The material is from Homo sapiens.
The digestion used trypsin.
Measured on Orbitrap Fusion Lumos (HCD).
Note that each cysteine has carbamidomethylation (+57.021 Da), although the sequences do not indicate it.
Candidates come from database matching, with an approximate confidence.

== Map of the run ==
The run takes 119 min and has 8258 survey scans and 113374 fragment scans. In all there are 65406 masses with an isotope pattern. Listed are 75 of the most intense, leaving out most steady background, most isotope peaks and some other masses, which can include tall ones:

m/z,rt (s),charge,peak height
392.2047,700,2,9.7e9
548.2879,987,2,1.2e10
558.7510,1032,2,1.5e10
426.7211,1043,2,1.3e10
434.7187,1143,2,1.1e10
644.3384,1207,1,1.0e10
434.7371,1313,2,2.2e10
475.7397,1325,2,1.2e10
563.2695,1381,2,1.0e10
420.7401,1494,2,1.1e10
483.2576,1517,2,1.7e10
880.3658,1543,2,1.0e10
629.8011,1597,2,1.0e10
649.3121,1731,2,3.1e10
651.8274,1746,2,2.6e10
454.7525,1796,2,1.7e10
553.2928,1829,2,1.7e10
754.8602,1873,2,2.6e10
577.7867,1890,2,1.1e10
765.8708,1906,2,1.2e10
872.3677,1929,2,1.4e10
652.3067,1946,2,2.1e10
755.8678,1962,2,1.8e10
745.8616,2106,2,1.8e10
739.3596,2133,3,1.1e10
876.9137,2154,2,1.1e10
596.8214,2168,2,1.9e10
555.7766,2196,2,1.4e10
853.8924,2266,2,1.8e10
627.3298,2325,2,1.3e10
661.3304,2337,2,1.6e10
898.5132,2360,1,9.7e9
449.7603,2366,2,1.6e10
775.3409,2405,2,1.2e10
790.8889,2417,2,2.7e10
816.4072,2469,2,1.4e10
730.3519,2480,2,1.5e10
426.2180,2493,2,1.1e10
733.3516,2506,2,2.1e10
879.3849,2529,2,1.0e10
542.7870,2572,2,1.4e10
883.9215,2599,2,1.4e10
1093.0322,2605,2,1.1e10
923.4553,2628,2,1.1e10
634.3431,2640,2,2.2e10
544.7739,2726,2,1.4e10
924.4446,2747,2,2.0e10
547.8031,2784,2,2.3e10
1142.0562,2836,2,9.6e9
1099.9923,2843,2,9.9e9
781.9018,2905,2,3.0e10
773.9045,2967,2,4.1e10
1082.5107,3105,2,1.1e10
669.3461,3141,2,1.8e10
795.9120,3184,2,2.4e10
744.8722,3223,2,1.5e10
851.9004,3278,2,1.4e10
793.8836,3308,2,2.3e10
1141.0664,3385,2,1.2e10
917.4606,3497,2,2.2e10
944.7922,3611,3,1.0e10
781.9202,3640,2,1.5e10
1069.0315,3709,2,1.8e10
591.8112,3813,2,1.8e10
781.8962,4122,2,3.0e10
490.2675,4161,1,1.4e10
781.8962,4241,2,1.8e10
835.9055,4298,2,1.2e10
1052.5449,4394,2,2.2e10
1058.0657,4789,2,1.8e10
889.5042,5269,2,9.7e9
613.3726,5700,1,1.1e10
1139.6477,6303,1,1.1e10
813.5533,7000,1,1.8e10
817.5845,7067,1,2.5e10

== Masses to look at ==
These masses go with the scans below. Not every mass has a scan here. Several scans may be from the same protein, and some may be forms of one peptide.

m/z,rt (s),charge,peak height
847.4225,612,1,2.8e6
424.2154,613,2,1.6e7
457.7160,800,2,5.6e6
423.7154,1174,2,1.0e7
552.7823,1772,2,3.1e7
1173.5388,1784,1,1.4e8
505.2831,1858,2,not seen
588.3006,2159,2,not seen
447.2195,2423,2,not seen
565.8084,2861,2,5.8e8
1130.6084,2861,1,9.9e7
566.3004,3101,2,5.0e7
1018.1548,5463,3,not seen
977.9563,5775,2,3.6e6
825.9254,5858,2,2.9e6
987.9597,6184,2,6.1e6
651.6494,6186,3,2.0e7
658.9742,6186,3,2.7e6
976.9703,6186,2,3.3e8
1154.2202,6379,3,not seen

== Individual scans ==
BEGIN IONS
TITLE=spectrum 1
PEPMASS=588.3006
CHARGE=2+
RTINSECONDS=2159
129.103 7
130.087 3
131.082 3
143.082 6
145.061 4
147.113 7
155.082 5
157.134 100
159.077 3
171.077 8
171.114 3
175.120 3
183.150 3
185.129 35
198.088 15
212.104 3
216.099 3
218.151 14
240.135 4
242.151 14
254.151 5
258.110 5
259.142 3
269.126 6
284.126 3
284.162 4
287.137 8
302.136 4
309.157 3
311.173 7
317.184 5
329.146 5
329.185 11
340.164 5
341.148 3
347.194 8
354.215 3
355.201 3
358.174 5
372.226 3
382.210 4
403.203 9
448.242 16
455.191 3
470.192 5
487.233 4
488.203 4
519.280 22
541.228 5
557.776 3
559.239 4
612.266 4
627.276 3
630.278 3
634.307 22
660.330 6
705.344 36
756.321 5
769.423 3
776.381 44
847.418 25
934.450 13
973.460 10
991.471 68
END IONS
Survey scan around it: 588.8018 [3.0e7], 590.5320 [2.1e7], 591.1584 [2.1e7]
Peak assignments:
y1	147.113
y2	218.151
y3	347.194
y4	448.242
y5	519.280
y6	634.307
y7	705.344
y8	776.381
y9	847.418
y10	934.450
y11	991.471
b2	185.129
b3	242.151
b4	329.185
y1-H2O	129.103
y1-NH3	130.087
y11-H2O	973.460
y11-H2O²⁺	487.233
b4-H2O	311.173
b5-H2O	382.210
a2	157.134
internal-SA-CO	131.082
internal-AA	143.082
internal-GS	145.061
internal-SA	159.077
internal-LG	171.114
internal-GSA-H2O	198.088
internal-GSA	216.099
internal-AAD	258.110
internal-ATE-H2O	284.126
internal-GSAA	287.137
internal-ATE	302.136
internal-AAAD	329.146
Best candidate: ALGSAAADATEAK
Est. probability: 0.99

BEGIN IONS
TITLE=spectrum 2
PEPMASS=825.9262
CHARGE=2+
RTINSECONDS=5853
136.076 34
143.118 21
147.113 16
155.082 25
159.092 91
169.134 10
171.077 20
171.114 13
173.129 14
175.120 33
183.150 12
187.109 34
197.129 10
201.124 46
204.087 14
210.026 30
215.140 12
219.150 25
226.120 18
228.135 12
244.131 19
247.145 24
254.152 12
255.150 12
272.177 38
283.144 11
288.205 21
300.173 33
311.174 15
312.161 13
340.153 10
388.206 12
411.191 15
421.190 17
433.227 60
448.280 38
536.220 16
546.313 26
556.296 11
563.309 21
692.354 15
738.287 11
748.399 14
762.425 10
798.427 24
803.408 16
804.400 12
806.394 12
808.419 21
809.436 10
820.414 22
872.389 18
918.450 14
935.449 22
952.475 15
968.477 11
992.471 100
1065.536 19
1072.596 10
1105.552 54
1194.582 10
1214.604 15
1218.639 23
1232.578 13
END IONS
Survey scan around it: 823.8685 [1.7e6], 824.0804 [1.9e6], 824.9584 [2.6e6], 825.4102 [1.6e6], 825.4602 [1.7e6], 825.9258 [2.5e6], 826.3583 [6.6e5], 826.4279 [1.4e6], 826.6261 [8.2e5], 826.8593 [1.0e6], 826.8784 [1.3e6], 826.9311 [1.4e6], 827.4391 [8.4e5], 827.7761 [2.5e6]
Peak assignments:
y1	147.113
y4	448.280
y5	563.309
y6	692.354
y7	820.414
y8	935.449
y9	992.471
y10	1105.552
y11	1218.639
b2	247.145
b3	433.227
b4	546.313
a2	219.150
immonium W	159.092
Best candidate: FVWLIGDQEDTTVK
Est. probability: 0.99

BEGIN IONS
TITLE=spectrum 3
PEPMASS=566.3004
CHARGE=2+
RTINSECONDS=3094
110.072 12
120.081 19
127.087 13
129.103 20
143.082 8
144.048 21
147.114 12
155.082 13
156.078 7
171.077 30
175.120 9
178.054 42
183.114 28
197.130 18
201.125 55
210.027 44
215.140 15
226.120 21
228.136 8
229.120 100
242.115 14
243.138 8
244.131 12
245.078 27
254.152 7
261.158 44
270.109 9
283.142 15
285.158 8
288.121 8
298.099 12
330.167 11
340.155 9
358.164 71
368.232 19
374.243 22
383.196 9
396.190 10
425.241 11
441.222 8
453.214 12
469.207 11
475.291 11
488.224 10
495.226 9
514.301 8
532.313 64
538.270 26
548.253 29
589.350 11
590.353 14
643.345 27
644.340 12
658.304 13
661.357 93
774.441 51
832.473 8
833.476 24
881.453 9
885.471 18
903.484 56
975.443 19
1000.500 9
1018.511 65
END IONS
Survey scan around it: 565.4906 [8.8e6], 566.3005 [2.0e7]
Peak assignments:
y1	147.114
y2	261.158
y3	374.243
y4	475.291
y5	532.313
y6	661.357
y7	774.441
y8	903.484
y9	1018.511
b2	229.120
b3	358.164
y1-H2O	129.103
y2-NH3	244.131
y5-H2O	514.301
y6-H2O	643.345
y8-H2O	885.471
y9-H2O	1000.500
b3-H2O	340.155
a2	201.125
a3	330.167
internal-TL-H2O	197.130
internal-TL	215.140
internal-LN	228.136
internal-EI	243.138
internal-N(+0.98)E	245.078
internal-EGT-H2O	270.109
internal-EGT	288.121
Best candidate: LN(+0.98)EIEGTLNK
Est. probability: 0.99

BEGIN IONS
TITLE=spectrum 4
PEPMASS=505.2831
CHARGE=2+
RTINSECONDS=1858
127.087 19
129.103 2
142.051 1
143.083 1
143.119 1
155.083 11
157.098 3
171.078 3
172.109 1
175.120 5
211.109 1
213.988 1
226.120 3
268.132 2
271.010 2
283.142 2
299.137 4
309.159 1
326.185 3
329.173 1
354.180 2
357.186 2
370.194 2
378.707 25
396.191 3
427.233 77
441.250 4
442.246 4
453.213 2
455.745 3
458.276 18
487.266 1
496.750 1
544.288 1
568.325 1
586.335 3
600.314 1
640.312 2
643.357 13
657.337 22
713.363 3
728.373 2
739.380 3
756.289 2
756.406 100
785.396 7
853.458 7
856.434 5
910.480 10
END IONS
Peak assignments:
y1	175.120
y5	600.314
y6	657.337
y6²⁺	329.173
y7	756.406
y7²⁺	378.707
y8	853.458
y8²⁺	427.233
y9	910.480
y9²⁺	455.745
b2	157.098
y6-NH3	640.312
y7-NH3	739.380
y7-NH3²⁺	370.194
a2	129.103
Best candidate: VGPVGDPGRR
Est. probability: 0.98

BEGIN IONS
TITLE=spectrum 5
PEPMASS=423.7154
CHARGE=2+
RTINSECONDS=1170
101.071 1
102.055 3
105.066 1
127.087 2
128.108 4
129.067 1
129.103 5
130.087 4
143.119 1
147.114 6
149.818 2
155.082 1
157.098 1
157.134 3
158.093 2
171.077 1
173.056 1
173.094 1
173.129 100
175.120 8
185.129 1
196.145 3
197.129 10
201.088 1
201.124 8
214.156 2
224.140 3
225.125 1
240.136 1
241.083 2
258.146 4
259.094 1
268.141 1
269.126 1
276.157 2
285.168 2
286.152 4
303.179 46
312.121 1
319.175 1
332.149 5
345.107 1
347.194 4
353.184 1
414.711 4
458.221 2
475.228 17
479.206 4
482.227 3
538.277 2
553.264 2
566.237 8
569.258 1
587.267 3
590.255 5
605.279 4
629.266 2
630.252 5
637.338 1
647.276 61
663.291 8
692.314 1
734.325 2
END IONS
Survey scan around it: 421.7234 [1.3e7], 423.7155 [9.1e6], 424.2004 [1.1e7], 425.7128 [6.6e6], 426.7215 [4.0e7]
Peak assignments:
y1	147.114
y2	276.157
y3	347.194
y5	605.279
y1-H2O	129.103
y1-NH3	130.087
y2-H2O	258.146
y4-H2O	458.221
y5-H2O	587.267
b2-H2O	224.140
b2-NH3	225.125
b3-H2O	353.184
b4-H2O	482.227
b5-H2O	553.264
a1	101.071
a2	214.156
precursor-H2O²⁺	414.711
immonium E	102.055
Best candidate: QLQ(+0.98)EAEK
Est. probability: 0.80
Not ruled out: another sequence or form (prob. 0.20)

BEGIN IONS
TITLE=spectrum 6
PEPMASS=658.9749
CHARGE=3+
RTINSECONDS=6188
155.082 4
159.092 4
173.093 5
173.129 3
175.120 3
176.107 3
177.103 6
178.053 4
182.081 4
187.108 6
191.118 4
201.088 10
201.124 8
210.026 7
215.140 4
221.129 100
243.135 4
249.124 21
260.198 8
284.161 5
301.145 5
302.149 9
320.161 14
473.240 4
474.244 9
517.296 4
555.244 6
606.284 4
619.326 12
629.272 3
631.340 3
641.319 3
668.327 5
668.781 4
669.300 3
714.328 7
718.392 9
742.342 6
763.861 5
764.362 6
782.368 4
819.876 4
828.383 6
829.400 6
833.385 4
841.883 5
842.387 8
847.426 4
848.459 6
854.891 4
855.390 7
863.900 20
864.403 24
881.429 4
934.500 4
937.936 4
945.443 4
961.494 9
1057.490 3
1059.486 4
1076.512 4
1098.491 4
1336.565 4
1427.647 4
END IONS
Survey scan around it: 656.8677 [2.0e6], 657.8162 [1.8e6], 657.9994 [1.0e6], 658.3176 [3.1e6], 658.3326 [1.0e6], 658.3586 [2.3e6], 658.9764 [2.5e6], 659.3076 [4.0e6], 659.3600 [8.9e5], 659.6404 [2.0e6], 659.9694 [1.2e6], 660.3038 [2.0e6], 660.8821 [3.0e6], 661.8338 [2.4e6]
Peak assignments:
y2	260.198
y5	619.326
y6	718.392
y9	1098.491
y10²⁺	606.284
y12	1427.647
y12²⁺	714.328
y13²⁺	763.861
y14²⁺	828.383
y15²⁺	863.900
b2	249.124
b3	320.161
y14-NH3²⁺	819.876
y15-H2O²⁺	854.891
y15-NH3²⁺	855.390
b3-H2O	302.149
a2	221.129
internal-AE-CO	173.093
internal-VT-CO	173.129
internal-AE	201.088
internal-VT	201.124
y13²⁺ M+1	764.362
y15²⁺ M+1	864.403
Best candidate: TFAEVTDLDNEVNNMLK plus a sodium ion in place of a proton (+21.982 Da), site not determined
Est. probability: 0.90

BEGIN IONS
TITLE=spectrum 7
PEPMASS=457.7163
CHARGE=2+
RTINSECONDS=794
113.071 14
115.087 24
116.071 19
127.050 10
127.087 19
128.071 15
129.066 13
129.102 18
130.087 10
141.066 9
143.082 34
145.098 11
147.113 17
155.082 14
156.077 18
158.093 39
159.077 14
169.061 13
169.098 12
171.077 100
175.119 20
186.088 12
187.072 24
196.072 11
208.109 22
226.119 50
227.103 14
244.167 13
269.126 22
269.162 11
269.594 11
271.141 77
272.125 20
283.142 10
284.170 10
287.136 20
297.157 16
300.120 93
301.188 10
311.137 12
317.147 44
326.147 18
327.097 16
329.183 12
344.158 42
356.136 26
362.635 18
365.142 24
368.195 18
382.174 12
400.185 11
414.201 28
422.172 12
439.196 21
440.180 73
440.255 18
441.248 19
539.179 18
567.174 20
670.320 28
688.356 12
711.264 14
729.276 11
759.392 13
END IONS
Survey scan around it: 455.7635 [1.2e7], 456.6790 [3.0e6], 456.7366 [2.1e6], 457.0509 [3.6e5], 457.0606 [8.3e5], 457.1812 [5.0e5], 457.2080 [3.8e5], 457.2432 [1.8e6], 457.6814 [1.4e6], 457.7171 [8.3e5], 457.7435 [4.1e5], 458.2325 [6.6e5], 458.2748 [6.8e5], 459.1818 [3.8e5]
Peak assignments: no assignments
Best candidate: no confident match

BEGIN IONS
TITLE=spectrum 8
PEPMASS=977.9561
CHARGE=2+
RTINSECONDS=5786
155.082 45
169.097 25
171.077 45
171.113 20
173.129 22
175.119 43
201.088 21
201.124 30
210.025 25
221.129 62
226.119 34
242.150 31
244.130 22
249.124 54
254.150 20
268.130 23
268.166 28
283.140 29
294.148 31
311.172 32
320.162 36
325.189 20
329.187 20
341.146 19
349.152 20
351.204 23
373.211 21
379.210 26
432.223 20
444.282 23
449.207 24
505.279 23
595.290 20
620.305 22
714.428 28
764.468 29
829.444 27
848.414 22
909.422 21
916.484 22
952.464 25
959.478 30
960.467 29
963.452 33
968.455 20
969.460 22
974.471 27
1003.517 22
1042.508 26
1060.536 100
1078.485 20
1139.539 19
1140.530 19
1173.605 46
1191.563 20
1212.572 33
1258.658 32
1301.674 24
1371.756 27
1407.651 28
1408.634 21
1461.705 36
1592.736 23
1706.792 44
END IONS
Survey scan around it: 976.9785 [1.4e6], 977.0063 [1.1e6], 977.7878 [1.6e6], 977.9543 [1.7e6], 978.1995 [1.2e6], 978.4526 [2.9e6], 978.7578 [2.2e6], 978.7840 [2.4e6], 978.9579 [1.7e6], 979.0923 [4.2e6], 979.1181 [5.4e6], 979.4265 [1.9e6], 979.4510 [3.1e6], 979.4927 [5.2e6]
Relative to scan 6, the neutral mass is about 20.01 Da lighter. The peaks in common include that scan's b2 and b3. Shifted by that mass: scan 6's y9 to 1078.485, y12 to 1407.651.
Peak assignments:
y4	505.279
y5	620.305
y7	848.414
y8	963.452
y9	1078.485
y10	1191.563
y12	1407.651
y15	1706.792
b2	249.124
b3	320.162
b4	449.207
b9-H2O	974.471
a2	221.129
precursor-NH3²⁺	969.460
Best candidate: TFAEVTDLDN(+0.98)EVN(+0.98)NMLK
Est. probability: 0.90
Not ruled out: TFAEVTDLDN(+0.98)EVNN(+0.98)MLK (prob. 0.05)
The peaks do not settle the modification site.

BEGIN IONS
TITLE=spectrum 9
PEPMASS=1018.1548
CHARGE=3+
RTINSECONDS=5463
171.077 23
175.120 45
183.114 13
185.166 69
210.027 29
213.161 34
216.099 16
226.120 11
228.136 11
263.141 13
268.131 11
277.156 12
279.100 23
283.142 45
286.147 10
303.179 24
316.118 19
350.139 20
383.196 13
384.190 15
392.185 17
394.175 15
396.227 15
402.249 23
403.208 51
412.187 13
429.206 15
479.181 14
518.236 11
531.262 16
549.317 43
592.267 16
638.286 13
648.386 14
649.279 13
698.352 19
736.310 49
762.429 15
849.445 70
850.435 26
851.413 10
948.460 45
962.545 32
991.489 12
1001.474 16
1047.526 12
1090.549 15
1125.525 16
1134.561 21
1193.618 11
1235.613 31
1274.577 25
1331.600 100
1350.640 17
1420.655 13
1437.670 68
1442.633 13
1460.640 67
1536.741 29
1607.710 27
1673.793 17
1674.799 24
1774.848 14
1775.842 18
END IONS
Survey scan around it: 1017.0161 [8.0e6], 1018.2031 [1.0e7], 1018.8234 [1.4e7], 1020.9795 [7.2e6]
Peak assignments:
y1	175.120
y3	403.208
y4	518.236
y5	649.279
y6	736.310
y8	948.460
y9	1047.526
y10	1134.561
y11	1235.613
y12	1350.640
y13	1437.670
y14	1536.741
y15	1673.793
y16	1774.848
y25²⁺	1420.655
b2	213.161
a2	185.166
internal-DAE	316.118
internal-YDA	350.139
internal-LYD	392.185
internal-YDAE	479.181
y15 M+1	1674.799
y16 M+1	1775.842
Best candidate: VLYDAELSQMQTHVSDTSVVLSMDNNR
Est. probability: 0.99

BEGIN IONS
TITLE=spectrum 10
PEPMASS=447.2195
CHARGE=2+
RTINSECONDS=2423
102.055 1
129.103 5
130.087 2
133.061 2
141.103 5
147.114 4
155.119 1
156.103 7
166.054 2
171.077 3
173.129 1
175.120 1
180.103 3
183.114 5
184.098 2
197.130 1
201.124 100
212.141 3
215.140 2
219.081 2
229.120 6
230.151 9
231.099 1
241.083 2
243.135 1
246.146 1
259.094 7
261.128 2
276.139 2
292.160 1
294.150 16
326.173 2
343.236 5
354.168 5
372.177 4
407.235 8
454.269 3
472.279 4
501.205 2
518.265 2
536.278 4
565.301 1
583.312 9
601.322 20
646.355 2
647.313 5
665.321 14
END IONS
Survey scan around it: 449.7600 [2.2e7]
Peak assignments:
y1	147.114
y2	294.150
y3	407.235
y4	536.278
y5	665.321
b2	229.120
y1-H2O	129.103
y1-NH3	130.087
y2-CH4SO	230.151
y2-H2O	276.139
y3-CH4SO	343.236
y4-CH4SO	472.279
y4-H2O	518.265
y5-CH4SO	601.322
y5-H2O	647.313
a2	201.124
internal-IE-CO	215.140
internal-EE-CO	231.099
internal-EE-H2O	241.083
internal-IE	243.135
internal-EE	259.094
internal-IM(+15.99)	261.128
internal-IEE-H2O	354.168
internal-IEE	372.177
immonium E	102.055
Best candidate: DIEEIM(+15.99)K
Est. probability: 0.99

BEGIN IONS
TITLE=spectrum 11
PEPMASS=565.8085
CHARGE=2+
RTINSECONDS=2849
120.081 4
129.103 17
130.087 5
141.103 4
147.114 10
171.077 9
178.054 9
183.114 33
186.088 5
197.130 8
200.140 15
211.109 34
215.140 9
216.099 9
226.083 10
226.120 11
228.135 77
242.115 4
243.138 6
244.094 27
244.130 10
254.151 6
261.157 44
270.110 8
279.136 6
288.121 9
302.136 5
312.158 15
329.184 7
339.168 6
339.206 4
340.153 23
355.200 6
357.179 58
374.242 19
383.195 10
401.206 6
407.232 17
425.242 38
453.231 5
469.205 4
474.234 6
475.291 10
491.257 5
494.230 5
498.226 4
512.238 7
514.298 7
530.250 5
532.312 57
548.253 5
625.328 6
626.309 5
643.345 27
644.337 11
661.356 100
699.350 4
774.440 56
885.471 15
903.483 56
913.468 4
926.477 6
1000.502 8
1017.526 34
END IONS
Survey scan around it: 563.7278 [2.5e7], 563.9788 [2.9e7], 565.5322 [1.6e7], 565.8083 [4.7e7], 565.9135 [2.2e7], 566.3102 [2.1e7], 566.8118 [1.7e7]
Relative to scan 3, this peptide measures about 0.98 Da lighter. The peaks in common include that scan's y1, y2, y3, y4, y5, y6, y7 and y8. Moved by the same mass: scan 3's b2 to 228.135, b3 to 357.179, y9 to 1017.526.
Peak assignments:
y1	147.114
y2	261.157
y3	374.242
y4	475.291
y5	532.312
y6	661.356
y7	774.440
y8	903.483
y9	1017.526
b2	228.135
b3	357.179
y1-H2O	129.103
y1-NH3	130.087
y2-NH3	244.130
y5-H2O	514.298
y6-H2O	643.345
y8-H2O	885.471
y9-NH3	1000.502
b2-NH3	211.109
b3-H2O	339.168
b3-NH3	340.153
a2	200.140
a3	329.184
internal-TL-H2O	197.130
internal-TL	215.140
internal-NE-CO	216.099
internal-NE-H2O	226.083
internal-NE	244.094
internal-EGT-H2O	270.110
internal-EGT	288.121
internal-IEGT	401.206
Best candidate: LNEIEGTLNK
Est. probability: 0.99

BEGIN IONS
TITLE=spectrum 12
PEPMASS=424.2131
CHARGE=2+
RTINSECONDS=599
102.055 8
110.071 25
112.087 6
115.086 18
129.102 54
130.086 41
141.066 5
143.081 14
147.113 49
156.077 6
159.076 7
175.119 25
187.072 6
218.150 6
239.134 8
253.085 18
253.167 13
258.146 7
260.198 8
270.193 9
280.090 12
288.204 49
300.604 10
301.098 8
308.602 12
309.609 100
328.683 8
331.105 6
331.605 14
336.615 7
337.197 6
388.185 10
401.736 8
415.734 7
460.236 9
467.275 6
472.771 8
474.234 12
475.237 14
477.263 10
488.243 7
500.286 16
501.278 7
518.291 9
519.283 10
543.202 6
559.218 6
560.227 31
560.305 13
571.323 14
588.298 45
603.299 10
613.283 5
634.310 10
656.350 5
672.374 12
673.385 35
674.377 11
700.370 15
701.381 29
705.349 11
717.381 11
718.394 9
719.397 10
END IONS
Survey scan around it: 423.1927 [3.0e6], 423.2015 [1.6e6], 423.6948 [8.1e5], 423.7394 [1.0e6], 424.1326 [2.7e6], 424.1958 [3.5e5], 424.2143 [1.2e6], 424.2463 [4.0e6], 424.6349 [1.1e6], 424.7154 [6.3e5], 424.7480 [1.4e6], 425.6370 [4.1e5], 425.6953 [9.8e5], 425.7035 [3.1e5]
Against scan 1, the neutral mass is about 328.18 Da lighter. Recurring here: that scan's y1, y2, y5, y6 and y7.
Peak assignments:
y1	147.113
y2	218.150
y5	519.283
y6	634.310
y7	705.349
b2	143.081
y1-H2O	129.102
y1-NH3	130.086
y5-H2O	501.278
a2	115.086
immonium E	102.055
Best candidate: AAADATEAK
Est. probability: 0.99

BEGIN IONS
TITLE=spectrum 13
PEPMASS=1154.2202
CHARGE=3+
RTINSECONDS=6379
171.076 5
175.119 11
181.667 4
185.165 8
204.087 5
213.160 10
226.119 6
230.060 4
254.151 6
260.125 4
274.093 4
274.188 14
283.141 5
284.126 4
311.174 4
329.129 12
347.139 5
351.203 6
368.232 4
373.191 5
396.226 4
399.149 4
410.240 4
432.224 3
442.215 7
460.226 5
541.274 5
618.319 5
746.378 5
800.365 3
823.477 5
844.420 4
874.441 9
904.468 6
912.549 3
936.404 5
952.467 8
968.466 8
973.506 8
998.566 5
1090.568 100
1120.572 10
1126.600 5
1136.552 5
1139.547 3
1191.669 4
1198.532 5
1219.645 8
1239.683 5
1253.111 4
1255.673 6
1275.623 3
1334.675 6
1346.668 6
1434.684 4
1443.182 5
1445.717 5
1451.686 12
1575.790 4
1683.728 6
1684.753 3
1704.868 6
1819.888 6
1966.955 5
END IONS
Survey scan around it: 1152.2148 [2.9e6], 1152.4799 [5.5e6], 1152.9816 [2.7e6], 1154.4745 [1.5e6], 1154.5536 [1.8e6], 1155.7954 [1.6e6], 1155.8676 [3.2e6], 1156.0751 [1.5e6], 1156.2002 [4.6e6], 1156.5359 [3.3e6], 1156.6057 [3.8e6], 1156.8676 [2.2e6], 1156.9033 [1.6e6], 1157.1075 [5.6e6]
Peak assignments:
y1	175.119
y2	274.188
y5	618.319
y6	746.378
y7	874.441
y8	973.506
y9	1120.572
y10	1219.645
y11	1334.675
y14	1704.868
y15	1819.888
y16	1966.955
y25²⁺	1451.686
b2	213.160
b3	373.191
b4	460.226
y12-NH3	1445.717
y14-NH3²⁺	844.420
y25-NH3²⁺	1443.182
b4-H2O	442.215
a2	185.165
internal-VPG	254.151
internal-PGE	284.126
internal-VCS-H2O	329.129
internal-VCS	347.139
internal-PGED	399.149
Best candidate: LVCSVPGEDGIETHFDELQDVFVQQTQDVR
Est. probability: 0.99

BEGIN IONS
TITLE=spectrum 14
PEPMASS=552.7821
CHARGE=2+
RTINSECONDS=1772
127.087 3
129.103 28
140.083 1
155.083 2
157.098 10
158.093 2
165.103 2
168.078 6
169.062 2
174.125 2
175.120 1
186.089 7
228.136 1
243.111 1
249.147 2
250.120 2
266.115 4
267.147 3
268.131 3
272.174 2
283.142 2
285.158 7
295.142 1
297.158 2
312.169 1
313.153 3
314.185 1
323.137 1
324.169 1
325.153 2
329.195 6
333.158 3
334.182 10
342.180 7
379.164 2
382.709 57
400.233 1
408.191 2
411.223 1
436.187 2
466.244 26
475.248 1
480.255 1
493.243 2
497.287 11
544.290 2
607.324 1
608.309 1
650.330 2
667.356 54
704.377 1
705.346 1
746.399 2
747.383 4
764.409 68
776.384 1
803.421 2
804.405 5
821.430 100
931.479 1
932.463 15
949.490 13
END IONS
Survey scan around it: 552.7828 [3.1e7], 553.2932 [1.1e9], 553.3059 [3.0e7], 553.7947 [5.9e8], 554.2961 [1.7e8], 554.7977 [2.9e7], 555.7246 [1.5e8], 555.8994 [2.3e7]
Peak assignments:
y7	705.346
y8	776.384
y1-H2O	129.103
Best candidate: LGSAAADATEAK
Est. probability: 0.55
Not ruled out: another sequence or form (prob. 0.45)

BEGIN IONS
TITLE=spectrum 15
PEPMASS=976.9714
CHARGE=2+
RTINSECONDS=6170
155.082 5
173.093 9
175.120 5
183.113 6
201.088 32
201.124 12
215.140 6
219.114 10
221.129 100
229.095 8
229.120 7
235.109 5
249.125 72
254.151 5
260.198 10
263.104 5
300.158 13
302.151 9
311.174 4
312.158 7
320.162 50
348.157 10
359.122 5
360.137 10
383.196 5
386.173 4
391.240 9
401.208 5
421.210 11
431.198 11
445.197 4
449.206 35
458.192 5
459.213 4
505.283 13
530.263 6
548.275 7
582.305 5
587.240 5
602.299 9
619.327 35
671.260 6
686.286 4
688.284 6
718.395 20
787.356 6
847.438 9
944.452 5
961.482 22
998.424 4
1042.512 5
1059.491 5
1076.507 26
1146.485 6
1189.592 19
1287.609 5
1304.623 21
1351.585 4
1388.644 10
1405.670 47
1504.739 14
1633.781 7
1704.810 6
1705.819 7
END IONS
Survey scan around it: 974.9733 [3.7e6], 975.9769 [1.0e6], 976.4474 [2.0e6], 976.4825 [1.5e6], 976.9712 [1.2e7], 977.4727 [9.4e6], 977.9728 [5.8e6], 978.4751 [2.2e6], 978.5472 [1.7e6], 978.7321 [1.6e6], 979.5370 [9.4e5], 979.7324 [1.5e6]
Against scan 8, this peptide measures about 1.97 Da lighter. Recurring here: scan 8's b2, b3, b4 and y4. Shifted by that mass: scan 8's y8 to 961.482, y9 to 1076.507, y10 to 1189.592, y12 to 1405.670, y15 to 1704.810.
Peak assignments:
y2	260.198
y3	391.240
y4	505.283
y5	619.327
y6	718.395
y7	847.438
y8	961.482
y9	1076.507
y10	1189.592
y11	1304.623
y12	1405.670
y13	1504.739
y14	1633.781
y15	1704.810
b2	249.125
b3	320.162
b4	449.206
b5	548.275
y5-NH3	602.299
y8-NH3	944.452
y9-NH3	1059.491
y12-NH3	1388.644
b3-H2O	302.151
b4-H2O	431.198
b5-H2O	530.263
a2	221.129
a4	421.210
internal-AE-CO	173.093
internal-VT-H2O	183.113
internal-AE	201.088
internal-VT	201.124
internal-FA	219.114
internal-NN	229.095
internal-EV	229.120
internal-AEV	300.158
internal-FAE	348.157
internal-DNE	359.122
internal-NNM	360.137
internal-AEVT	401.208
internal-EVTD	445.197
internal-DLDN	458.192
y15 M+1	1705.819
Best candidate: TFAEVTDLDNEVNNMLK
Est. probability: 0.99

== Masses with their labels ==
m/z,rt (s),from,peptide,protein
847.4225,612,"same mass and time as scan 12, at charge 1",AAADATEAK,LAMC1
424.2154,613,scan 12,AAADATEAK,LAMC1
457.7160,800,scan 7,unknown,-
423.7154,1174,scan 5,QLQ(+0.98)EAEK (uncertain),"LAMC1, if the peptide is right"
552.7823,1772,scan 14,LGSAAADATEAK (uncertain),"LAMC1, if the peptide is right"
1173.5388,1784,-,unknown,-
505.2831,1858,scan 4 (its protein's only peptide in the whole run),VGPVGDPGRR,COL9A1 (rests on one peptide)
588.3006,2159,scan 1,ALGSAAADATEAK,LAMC1
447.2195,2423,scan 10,DIEEIM(+15.99)K,LAMC1 (or a close relative)
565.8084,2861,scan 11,LNEIEGTLNK,LAMC1
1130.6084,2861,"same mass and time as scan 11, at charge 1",LNEIEGTLNK,LAMC1
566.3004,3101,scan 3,LN(+0.98)EIEGTLNK,LAMC1
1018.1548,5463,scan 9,VLYDAELSQMQTHVSDTSVVLSMDNNR,"KRT4 (or a close relative), a contaminant"
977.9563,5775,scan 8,TFAEVTDLDN(+0.98)EVN(+0.98)NMLK (site uncertain),LAMC1
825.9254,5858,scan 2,FVWLIGDQEDTTVK,DNASE1L3
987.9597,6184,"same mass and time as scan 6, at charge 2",TFAEVTDLDNEVNNMLK with a sodium ion in place of a proton (+21.982 Da); the site is not settled,LAMC1
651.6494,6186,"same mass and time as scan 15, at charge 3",TFAEVTDLDNEVNNMLK,LAMC1
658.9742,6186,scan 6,"TFAEVTDLDNEVNNMLK and a sodium ion in place of a proton (+21.982 Da), position not fixed by the fragments",LAMC1
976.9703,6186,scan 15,TFAEVTDLDNEVNNMLK,LAMC1
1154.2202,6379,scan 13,LVCSVPGEDGIETHFDELQDVFVQQTQDVR,SEMA3F

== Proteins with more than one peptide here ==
- Scans 1, 3, 6, 8, 10, 11, 12 and 15: 5 peptides of Laminin subunit gamma-1 (LAMC1, P11047). These scans cover residues 1411-1423, 1450-1466, 1535-1544 and 1578-1584 of its 1609 residues. 1 of the peptides could also come from a close relative. Scans 5 and 14 may belong here too.